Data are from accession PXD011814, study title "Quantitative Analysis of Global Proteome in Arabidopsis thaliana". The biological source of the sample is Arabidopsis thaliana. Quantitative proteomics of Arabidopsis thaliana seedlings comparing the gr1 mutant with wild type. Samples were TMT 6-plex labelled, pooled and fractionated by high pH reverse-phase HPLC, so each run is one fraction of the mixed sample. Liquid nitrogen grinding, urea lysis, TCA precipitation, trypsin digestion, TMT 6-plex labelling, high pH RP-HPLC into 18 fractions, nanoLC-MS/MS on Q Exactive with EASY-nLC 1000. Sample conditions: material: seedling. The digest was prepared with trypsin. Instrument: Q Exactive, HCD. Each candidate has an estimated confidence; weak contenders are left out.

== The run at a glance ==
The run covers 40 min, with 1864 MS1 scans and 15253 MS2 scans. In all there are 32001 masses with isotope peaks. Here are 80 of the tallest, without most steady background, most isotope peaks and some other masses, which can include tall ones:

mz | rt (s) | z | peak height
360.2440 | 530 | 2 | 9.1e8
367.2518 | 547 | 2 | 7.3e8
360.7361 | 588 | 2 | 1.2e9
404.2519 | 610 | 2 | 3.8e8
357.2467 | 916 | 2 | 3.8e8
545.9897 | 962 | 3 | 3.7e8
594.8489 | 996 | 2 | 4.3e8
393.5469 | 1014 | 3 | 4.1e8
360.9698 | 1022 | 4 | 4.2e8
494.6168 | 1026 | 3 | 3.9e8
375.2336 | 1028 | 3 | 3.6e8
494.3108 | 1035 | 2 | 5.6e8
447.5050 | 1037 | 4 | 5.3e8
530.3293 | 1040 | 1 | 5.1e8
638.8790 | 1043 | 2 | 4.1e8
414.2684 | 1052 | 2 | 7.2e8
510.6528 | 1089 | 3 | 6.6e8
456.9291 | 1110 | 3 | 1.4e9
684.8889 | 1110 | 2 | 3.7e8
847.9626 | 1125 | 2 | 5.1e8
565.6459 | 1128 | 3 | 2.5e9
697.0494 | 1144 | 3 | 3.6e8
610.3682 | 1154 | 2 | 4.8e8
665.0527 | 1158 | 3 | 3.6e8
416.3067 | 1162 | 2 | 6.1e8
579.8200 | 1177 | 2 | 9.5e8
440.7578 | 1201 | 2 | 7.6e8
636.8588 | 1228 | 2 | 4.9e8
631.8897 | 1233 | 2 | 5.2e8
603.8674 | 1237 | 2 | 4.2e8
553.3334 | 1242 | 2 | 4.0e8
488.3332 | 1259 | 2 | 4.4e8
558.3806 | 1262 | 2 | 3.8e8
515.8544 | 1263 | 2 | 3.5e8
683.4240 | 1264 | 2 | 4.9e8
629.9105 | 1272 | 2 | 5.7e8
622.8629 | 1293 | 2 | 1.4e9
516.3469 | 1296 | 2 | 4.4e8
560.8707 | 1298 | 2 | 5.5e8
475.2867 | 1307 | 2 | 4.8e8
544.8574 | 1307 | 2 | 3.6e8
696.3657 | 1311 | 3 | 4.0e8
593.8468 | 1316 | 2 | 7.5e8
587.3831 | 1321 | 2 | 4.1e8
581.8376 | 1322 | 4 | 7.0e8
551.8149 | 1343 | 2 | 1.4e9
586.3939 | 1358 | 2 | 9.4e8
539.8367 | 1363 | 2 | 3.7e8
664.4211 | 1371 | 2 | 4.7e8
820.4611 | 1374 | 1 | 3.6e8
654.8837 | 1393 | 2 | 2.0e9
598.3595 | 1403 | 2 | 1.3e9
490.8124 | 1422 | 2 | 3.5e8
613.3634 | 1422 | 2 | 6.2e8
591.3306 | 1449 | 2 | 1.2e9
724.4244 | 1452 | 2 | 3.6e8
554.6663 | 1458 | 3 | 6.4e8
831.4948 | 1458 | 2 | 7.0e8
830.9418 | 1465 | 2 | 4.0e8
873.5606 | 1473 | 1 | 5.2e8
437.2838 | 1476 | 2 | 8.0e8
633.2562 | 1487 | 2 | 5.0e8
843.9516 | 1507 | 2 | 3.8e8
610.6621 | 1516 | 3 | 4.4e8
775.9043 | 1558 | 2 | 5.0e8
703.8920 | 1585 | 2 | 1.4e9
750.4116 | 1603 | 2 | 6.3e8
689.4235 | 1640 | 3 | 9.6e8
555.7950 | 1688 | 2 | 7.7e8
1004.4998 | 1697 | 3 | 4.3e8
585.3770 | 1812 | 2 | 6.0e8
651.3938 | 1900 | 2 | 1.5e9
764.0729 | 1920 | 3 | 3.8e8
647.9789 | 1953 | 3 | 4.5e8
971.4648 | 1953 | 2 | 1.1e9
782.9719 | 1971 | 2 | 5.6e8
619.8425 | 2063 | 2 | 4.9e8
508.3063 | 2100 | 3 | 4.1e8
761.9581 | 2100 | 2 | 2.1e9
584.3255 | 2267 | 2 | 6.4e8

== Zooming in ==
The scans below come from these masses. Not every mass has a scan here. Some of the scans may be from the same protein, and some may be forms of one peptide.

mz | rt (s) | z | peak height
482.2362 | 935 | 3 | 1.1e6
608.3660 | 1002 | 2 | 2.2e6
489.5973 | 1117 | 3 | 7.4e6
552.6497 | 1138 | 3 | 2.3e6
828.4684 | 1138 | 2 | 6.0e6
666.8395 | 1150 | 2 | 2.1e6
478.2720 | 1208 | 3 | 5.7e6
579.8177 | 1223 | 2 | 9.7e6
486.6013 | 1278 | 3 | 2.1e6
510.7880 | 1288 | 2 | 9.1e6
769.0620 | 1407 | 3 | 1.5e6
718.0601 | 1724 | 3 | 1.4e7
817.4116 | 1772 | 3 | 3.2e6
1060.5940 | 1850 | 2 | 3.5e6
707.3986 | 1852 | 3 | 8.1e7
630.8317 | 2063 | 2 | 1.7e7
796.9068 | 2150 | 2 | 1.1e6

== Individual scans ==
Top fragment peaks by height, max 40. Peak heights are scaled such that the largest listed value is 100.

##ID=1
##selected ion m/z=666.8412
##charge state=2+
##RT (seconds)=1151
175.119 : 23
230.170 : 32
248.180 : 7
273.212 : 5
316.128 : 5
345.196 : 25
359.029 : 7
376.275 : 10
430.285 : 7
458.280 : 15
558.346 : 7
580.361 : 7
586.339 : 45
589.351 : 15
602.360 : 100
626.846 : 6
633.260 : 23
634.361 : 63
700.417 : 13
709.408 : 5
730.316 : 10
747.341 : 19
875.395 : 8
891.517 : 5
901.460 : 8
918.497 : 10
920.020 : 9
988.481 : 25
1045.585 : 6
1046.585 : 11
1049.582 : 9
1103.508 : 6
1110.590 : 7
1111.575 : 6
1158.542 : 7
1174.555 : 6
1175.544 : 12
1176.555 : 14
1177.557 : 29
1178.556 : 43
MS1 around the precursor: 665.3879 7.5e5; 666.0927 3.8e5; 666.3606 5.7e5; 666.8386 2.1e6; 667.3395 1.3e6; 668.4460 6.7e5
Suggested sequence: (+229.16)-DIQPW(+31.99)QER
Confidence in the match: very likely
Peak annotations:
175.119 y1+
747.341 y5+
875.395 y6+
988.481 y7+
345.196 b1+
458.280 b2+
586.339 b3+
901.460 b5+
633.260 y4-NH3+
730.316 y5-NH3+
430.285 a2+
558.346 a3+
230.170 tag ion

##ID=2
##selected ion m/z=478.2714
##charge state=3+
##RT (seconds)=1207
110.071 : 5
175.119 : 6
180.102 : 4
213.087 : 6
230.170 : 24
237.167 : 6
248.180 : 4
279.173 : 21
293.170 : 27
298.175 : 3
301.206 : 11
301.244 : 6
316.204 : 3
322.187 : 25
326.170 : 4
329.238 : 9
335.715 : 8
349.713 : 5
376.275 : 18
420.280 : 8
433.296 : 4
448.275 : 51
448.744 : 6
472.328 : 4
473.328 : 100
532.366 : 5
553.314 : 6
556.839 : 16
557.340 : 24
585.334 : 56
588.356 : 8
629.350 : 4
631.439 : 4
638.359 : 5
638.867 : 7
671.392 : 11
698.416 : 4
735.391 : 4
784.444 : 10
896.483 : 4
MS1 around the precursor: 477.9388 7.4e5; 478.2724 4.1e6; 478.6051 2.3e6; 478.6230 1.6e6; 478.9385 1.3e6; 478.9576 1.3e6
Suggested sequence: (+229.16)-AFHIM(+15.99)DPK(+229.16)
Confidence in the match: near certain
Peak annotations:
376.275 y1+
473.328 y2+
237.167 y2++
588.356 y3+
735.391 y4+
301.206 b1+
448.275 b2+
585.334 b3+
293.170 b3++
698.416 b4+
349.713 b4++
671.392 y4-CH4SO+
896.483 b6-CH4SO+
420.280 a2+
557.340 a3+
213.087 internal-DP
110.071 imm H
230.170 tag ion

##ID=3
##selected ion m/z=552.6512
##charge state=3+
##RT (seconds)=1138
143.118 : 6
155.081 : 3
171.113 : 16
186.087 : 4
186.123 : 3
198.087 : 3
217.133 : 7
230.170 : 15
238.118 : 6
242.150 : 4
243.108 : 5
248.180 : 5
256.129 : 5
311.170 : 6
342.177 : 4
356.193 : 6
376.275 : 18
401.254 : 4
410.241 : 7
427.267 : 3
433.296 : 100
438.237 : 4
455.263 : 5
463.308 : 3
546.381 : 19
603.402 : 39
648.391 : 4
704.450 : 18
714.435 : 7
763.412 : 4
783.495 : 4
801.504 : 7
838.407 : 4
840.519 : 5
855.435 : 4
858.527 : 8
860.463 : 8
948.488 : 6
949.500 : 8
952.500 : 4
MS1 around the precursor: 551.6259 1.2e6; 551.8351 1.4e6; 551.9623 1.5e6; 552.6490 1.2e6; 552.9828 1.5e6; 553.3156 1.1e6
Suggested sequence: LGANVGSAQGPTGLGK(+229.16)
Confidence in the match: very likely
Peak annotations:
376.275 y1+
433.296 y2+
546.381 y3+
603.402 y4+
704.450 y5+
801.504 y6+
401.254 y6++
858.527 y7+
171.113 b2+
242.150 b3+
356.193 b4+
455.263 b5+
855.435 b10+
783.495 y6-H2O+
840.519 y7-H2O+
763.412 y15-NH3++
438.237 b5-NH3+
838.407 b10-NH3+
143.118 a2+
427.267 a5+
155.081 internal-GP
186.087 internal-AN
238.118 internal-GPT-H2O
243.108 internal-GAN
256.129 internal-GPT
342.177 internal-GANV
230.170 tag ion

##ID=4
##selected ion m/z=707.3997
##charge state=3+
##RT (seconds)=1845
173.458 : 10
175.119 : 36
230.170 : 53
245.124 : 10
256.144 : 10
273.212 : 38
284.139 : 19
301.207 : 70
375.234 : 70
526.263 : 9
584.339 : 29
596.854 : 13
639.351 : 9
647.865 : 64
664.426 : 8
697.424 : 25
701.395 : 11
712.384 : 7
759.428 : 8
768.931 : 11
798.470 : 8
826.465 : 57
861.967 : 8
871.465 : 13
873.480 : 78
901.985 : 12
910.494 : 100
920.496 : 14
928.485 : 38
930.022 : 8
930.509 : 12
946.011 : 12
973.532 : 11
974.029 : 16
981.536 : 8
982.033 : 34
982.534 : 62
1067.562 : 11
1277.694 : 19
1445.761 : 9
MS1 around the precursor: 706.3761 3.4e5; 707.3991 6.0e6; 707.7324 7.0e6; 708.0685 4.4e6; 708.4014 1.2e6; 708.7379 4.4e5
Suggested sequence: (+229.16)-APWLEPLRGPNGLDLSR
Confidence in the match: near certain
Peak annotations:
175.119 y1+
375.234 y3+
871.465 y8+
928.485 y9+
647.865 y12++
712.384 y13++
768.931 y14++
861.967 y15++
910.494 y16++
301.207 b1+
584.339 b3+
697.424 b4+
826.465 b5+
596.854 b8++
759.428 b12++
873.480 b14++
930.022 b15++
973.532 b16++
245.124 y2-NH3+
1067.562 y10-NH3+
1277.694 y12-NH3+
639.351 y12-NH3++
901.985 y16-NH3++
273.212 a1+
798.470 a5+
701.395 parent-H2O+++
256.144 internal-PW-CO
284.139 internal-PW
526.263 internal-PWLE
230.170 tag ion
974.029 b16++ isotope

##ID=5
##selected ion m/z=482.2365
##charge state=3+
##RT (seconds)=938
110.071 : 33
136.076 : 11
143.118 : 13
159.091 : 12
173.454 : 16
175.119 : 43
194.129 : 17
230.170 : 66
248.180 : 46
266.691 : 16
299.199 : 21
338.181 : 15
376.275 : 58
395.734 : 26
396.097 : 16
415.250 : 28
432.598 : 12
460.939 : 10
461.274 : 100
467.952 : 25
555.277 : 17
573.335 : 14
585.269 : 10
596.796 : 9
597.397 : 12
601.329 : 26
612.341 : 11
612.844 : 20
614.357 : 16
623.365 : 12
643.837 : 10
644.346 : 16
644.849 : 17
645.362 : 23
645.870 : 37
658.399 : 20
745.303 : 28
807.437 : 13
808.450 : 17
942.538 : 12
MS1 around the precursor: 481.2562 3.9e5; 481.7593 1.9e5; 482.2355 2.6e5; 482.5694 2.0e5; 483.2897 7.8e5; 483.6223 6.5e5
Suggested sequence: (+229.16)-ANWVC(+57.02)GHSER
Confidence in the match: likely
Peak annotations:
175.119 y1+
585.269 y5+
745.303 y6+
415.250 b2+
601.329 b3+
573.335 a3+
110.071 imm H
159.091 imm W
230.170 tag ion

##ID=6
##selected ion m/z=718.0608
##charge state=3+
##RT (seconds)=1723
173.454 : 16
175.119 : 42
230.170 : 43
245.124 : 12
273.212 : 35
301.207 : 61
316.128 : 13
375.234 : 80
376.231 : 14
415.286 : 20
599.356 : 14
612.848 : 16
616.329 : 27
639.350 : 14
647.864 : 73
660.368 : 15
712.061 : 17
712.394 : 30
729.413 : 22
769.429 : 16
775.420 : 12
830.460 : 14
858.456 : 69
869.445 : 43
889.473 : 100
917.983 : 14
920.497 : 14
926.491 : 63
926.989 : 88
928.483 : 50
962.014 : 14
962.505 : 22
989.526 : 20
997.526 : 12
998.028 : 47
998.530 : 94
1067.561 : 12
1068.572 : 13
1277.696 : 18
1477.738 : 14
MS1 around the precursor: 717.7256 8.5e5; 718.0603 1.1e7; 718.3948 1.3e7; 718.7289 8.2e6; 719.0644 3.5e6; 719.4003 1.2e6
Against scan 4, this peptide measures about 31.98 Da heavier. Shared peaks include scan 4's b1+, y1+, y3+, y9+, y12++ and y13++. Shifted by that mass, divided by the ion's charge: that scan's b3+ to 616.329, b4+ to 729.413, b5+ to 858.456, b8++ to 612.848, b12++ to 775.420.
Suggested sequence: (+229.16)-APW(+31.99)LEPLRGPNGLDLSR
Confidence in the match: very likely
Peak annotations:
175.119 y1+
375.234 y3+
660.368 y6+
928.483 y9+
647.864 y12++
712.394 y13++
926.491 y16++
301.207 b1+
616.329 b3+
729.413 b4+
858.456 b5+
612.848 b8++
775.420 b12++
889.473 b14++
989.526 b16++
245.124 y2-NH3+
1067.561 y10-NH3+
1277.696 y12-NH3+
639.350 y12-NH3++
869.445 y15-NH3++
917.983 y16-NH3++
273.212 a1+
830.460 a5+
712.061 parent-H2O+++
316.128 internal-PW(+31.99)
230.170 tag ion
926.989 y16++ isotope
1068.572 y10-NH3+ isotope

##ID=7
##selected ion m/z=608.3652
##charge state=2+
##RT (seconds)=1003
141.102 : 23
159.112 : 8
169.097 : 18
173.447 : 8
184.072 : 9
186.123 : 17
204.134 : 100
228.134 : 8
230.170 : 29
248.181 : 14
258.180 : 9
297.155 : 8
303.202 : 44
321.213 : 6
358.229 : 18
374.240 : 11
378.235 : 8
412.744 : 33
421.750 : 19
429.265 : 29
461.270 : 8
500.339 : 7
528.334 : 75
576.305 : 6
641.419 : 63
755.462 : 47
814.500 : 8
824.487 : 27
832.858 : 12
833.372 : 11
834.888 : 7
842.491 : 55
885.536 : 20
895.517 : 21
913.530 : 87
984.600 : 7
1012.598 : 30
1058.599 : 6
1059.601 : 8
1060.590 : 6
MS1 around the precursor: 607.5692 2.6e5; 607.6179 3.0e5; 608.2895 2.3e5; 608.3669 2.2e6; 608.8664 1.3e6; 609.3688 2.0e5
Suggested sequence: unidentified

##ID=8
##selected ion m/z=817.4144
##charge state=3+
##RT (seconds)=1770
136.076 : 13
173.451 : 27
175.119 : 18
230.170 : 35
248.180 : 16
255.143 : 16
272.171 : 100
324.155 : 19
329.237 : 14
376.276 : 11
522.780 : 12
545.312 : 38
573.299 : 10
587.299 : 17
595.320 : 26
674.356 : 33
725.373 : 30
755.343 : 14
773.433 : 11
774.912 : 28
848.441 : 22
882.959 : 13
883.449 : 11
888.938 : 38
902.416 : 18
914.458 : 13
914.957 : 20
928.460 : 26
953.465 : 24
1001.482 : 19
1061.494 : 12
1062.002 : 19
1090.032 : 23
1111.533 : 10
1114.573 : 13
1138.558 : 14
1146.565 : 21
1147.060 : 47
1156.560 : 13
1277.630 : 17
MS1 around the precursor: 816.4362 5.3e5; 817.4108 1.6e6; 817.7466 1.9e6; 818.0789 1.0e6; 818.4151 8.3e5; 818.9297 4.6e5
Suggested sequence: (+229.16)-VTDEVRDEYLVFC(+57.02)PPEPR
Confidence in the match: near certain
Peak annotations:
175.119 y1+
272.171 y2+
595.320 y5+
755.343 y6+
902.416 y7+
1001.482 y8+
1114.573 y9+
1277.630 y10+
888.938 y14++
953.465 y15++
1061.494 y17++
329.237 b1+
545.312 b3+
674.356 b4+
522.780 b7++
587.299 b8++
725.373 b10++
774.912 b11++
848.441 b12++
928.460 b13++
1090.032 b16++
1138.558 b17++
255.143 y2-NH3+
1156.560 b8-NH3+
324.155 internal-PPE
136.076 imm Y
230.170 tag ion
1062.002 y17++ isotope

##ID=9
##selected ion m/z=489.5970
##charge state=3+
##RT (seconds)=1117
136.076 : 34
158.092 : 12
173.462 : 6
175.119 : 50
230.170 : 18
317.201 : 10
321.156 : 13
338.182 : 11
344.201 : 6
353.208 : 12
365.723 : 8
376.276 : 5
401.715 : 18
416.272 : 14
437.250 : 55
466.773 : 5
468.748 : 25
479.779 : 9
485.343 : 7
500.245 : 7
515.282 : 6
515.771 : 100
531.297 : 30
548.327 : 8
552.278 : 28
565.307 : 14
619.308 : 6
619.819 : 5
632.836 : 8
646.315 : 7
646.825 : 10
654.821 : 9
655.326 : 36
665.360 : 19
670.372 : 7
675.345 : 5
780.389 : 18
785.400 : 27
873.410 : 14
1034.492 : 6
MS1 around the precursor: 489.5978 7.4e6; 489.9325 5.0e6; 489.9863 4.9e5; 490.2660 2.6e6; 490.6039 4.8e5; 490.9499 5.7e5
Suggested sequence: (+229.16)-SVDRDLDVYR
Confidence in the match: near certain
Peak annotations:
175.119 y1+
338.182 y2+
437.250 y3+
552.278 y4+
665.360 y5+
780.389 y6+
468.748 y7++
317.201 b1+
416.272 b2+
531.297 b3+
344.201 b4++
401.715 b5++
515.771 b7++
565.307 b8++
158.092 y1-NH3+
321.156 y2-NH3+
1034.492 y8-NH3+
670.372 b4-NH3+
785.400 b5-NH3+
500.245 internal-DRDL
136.076 imm Y
230.170 tag ion

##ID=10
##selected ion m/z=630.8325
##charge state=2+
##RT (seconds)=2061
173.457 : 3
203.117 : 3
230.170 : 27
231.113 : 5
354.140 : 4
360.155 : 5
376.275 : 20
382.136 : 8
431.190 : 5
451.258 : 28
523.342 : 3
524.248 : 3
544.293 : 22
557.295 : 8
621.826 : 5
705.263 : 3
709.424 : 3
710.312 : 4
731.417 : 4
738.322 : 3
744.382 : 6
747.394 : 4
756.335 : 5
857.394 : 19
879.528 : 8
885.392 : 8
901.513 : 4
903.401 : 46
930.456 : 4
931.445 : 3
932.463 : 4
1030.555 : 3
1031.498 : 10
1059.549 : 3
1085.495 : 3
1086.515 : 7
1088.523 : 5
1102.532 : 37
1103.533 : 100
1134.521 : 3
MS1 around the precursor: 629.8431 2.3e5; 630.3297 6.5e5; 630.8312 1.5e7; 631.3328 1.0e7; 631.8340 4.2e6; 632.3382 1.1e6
Suggested sequence: not identified

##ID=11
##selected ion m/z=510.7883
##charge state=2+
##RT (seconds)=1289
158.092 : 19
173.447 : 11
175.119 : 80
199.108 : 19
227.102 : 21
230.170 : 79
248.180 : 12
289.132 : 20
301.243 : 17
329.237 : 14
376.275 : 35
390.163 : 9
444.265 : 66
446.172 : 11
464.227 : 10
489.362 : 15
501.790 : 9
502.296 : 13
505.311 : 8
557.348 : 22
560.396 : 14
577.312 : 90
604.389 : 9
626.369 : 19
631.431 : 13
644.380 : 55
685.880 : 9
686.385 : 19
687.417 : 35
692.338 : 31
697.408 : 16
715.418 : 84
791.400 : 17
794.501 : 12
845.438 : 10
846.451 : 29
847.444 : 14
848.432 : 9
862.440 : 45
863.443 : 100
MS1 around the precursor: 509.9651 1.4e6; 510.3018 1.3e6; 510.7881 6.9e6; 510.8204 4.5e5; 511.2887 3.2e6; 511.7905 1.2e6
Suggested sequence: (+229.16)-VDISAMR
Confidence in the match: near certain
Peak annotations:
175.119 y1+
464.227 y4+
577.312 y5+
692.338 y6+
329.237 b1+
444.265 b2+
557.348 b3+
644.380 b4+
715.418 b5+
846.451 b6+
158.092 y1-NH3+
289.132 y2-NH3+
626.369 b4-H2O+
697.408 b5-H2O+
301.243 a1+
687.417 a5+
230.170 tag ion

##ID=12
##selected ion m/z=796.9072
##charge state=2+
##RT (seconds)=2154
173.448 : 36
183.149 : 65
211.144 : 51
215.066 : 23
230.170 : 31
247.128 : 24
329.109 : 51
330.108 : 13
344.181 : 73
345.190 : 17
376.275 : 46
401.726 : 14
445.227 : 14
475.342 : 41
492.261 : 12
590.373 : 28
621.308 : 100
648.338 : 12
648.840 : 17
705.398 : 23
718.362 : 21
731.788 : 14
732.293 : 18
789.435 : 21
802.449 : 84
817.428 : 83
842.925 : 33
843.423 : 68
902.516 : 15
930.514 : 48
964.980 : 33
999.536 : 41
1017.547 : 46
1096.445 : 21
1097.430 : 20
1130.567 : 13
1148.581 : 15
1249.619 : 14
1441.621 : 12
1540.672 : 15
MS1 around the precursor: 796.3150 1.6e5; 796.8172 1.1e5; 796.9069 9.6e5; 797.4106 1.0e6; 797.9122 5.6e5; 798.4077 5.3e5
Suggested sequence: (+229.16)-DFEPVLSMTPLN(+0.98)
Confidence in the match: near certain
Peak annotations:
247.128 y2+
344.181 y3+
445.227 y4+
492.261 b2+
621.308 b3+
718.362 b4+
817.428 b5+
930.514 b6+
1017.547 b7+
1148.581 b8+
1249.619 b9+
999.536 b7-H2O+
1130.567 b8-H2O+
789.435 a5+
902.516 a6+
230.170 tag ion

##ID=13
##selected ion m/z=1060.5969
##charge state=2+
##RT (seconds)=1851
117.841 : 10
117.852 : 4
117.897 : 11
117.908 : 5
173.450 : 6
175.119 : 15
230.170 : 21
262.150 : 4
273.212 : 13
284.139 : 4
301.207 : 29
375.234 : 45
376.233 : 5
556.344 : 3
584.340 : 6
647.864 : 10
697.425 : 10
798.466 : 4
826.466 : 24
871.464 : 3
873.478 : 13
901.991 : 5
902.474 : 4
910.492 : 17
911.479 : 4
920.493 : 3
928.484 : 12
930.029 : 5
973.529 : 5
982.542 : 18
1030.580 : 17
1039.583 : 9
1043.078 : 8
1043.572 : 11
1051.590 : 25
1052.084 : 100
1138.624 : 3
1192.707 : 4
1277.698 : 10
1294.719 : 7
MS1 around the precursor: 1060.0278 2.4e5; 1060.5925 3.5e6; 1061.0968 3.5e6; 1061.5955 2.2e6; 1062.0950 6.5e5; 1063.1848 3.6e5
Same neutral mass as scan 4, in a different charge state and at about the same time. Shared peaks include scan 4's b15++, b16++, y1+, y3+, y8+, y9+, y12++ and y16++.
Suggested sequence: (+229.16)-APWLEPLRGPNGLDLSR
Confidence in the match: near certain
Peak annotations:
175.119 y1+
262.150 y2+
375.234 y3+
871.464 y8+
928.484 y9+
1294.719 y12+
647.864 y12++
910.492 y16++
301.207 b1+
584.340 b3+
697.425 b4+
826.466 b5+
1192.707 b8+
873.478 b14++
930.029 b15++
973.529 b16++
1277.698 y12-NH3+
273.212 a1+
556.344 a3+
798.466 a5+
1051.590 parent-H2O++
1052.084 parent-NH3++
284.139 internal-PW
230.170 tag ion

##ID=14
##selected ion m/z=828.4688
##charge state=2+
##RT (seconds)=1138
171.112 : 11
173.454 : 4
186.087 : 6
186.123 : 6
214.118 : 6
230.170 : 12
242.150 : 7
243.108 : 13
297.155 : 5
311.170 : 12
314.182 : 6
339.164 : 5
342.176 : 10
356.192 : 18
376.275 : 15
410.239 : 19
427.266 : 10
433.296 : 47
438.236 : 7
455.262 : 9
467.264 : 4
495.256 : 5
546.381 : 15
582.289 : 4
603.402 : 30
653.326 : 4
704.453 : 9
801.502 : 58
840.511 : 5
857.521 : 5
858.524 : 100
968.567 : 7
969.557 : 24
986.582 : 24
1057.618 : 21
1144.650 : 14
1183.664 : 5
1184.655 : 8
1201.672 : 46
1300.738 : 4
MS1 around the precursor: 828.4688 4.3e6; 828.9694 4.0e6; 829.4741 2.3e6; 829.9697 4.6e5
The same neutral mass as scan 3, at another charge and at about the same time. Recurring here: that scan's b5+, y1+, y2+, y3+, y4+, y5+, y6+ and y7+.
Suggested sequence: LGANVGSAQGPTGLGK(+229.16)
Confidence in the match: near certain
Peak annotations:
376.275 y1+
433.296 y2+
546.381 y3+
603.402 y4+
704.453 y5+
801.502 y6+
858.524 y7+
986.582 y8+
1057.618 y9+
1144.650 y10+
1201.672 y11+
1300.738 y12+
171.112 b2+
242.150 b3+
356.192 b4+
455.262 b5+
840.511 y7-H2O+
968.567 y8-H2O+
969.557 y8-NH3+
1183.664 y11-H2O+
1184.655 y11-NH3+
339.164 b4-NH3+
438.236 b5-NH3+
495.256 b6-NH3+
582.289 b7-NH3+
653.326 b8-NH3+
427.266 a5+
186.087 internal-AN
186.123 internal-NV-CO
214.118 internal-NV
243.108 internal-GAN
342.176 internal-GANV
230.170 tag ion

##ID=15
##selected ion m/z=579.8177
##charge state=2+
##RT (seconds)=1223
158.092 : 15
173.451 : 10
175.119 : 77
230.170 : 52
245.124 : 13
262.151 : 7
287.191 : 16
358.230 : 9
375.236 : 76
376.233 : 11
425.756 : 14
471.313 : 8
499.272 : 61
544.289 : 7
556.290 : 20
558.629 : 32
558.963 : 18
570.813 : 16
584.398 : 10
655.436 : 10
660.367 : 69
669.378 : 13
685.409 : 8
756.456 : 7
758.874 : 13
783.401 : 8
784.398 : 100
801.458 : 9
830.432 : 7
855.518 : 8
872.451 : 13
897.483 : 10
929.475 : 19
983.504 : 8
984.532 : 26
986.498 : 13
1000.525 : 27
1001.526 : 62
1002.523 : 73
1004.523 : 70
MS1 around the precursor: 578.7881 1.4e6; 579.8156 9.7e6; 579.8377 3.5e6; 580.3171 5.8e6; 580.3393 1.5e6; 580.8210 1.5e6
Against scan 13, the neutral mass is about 961.56 Da lighter. The peaks in common include that scan's y1+, y2+ and y3+.
Suggested sequence: (+229.16)-GPN(+0.98)GLDLSR
Confidence in the match: near certain
Peak annotations:
175.119 y1+
262.151 y2+
375.236 y3+
660.367 y6+
872.451 y8+
287.191 b1+
499.272 b3+
556.290 b4+
669.378 b5+
784.398 b6+
897.483 b7+
984.532 b8+
158.092 y1-NH3+
245.124 y2-NH3+
570.813 parent-H2O++
230.170 tag ion

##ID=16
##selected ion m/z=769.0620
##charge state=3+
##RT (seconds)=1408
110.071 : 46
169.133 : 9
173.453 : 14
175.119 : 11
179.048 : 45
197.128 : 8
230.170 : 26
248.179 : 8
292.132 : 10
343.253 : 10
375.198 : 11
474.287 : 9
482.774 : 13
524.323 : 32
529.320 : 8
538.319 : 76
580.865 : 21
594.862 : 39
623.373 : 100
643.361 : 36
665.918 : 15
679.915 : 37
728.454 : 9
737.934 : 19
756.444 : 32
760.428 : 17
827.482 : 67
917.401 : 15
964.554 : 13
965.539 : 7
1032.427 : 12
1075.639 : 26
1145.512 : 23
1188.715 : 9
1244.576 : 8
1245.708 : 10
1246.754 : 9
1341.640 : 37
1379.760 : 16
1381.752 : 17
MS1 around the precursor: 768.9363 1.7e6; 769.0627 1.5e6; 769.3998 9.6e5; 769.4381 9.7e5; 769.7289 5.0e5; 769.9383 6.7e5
Suggested sequence: (+229.16)-GLENLAHPVLDNAQNDAER
Confidence in the match: near certain
Peak annotations:
175.119 y1+
375.198 y3+
917.401 y8+
1032.427 y9+
1145.512 y10+
1244.576 y11+
1341.640 y12+
529.320 b3+
643.361 b4+
756.444 b5+
827.482 b6+
964.554 b7+
482.774 b7++
728.454 a5+
110.071 imm H
230.170 tag ion

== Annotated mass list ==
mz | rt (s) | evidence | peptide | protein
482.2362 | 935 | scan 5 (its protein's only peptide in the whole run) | (+229.16)-ANWVC(+57.02)GHSER (uncertain) | hypothetical protein (A0A7G2EKM6), if the peptide is right (rests on one peptide)
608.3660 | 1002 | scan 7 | unassigned | -
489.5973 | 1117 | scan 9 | (+229.16)-SVDRDLDVYR | THF1
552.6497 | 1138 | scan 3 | LGANVGSAQGPTGLGK(+229.16) | psbC
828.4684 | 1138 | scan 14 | LGANVGSAQGPTGLGK(+229.16) | psbC
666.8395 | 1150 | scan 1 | (+229.16)-DIQPW(+31.99)QER | psbC
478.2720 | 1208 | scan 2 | (+229.16)-AFHIM(+15.99)DPK(+229.16) | BFA1
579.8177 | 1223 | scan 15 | (+229.16)-GPN(+0.98)GLDLSR | psbC
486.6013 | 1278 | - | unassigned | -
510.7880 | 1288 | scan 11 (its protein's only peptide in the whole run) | (+229.16)-VDISAMR | PPOX1 (rests on one peptide)
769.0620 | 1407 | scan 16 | (+229.16)-GLENLAHPVLDNAQNDAER | BFA1
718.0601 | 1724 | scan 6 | (+229.16)-APW(+31.99)LEPLRGPNGLDLSR | psbC
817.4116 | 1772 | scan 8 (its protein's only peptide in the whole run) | (+229.16)-VTDEVRDEYLVFC(+57.02)PPEPR | FATA2 (rests on one peptide)
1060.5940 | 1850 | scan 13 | (+229.16)-APWLEPLRGPNGLDLSR | psbC
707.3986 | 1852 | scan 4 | (+229.16)-APWLEPLRGPNGLDLSR | psbC
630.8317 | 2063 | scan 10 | unassigned | -
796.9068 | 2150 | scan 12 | (+229.16)-DFEPVLSMTPLN(+0.98) | psbC

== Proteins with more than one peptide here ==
- Scans 1, 3, 4, 6, 12, 13, 14 and 15: 5 peptides of Photosystem II CP43 reaction center protein (psbC, P56778). These scans cover residues 324-339, 363-379, 383-390 and 462-473 of its 473 residues.
- Scans 2 and 16: 2 peptides of Glutamate NMDA receptor subunit epsilon-1, putative (DUF3598) (BFA1, F4J1U2). These scans cover residues 218-225 and 239-257 of its 396 residues.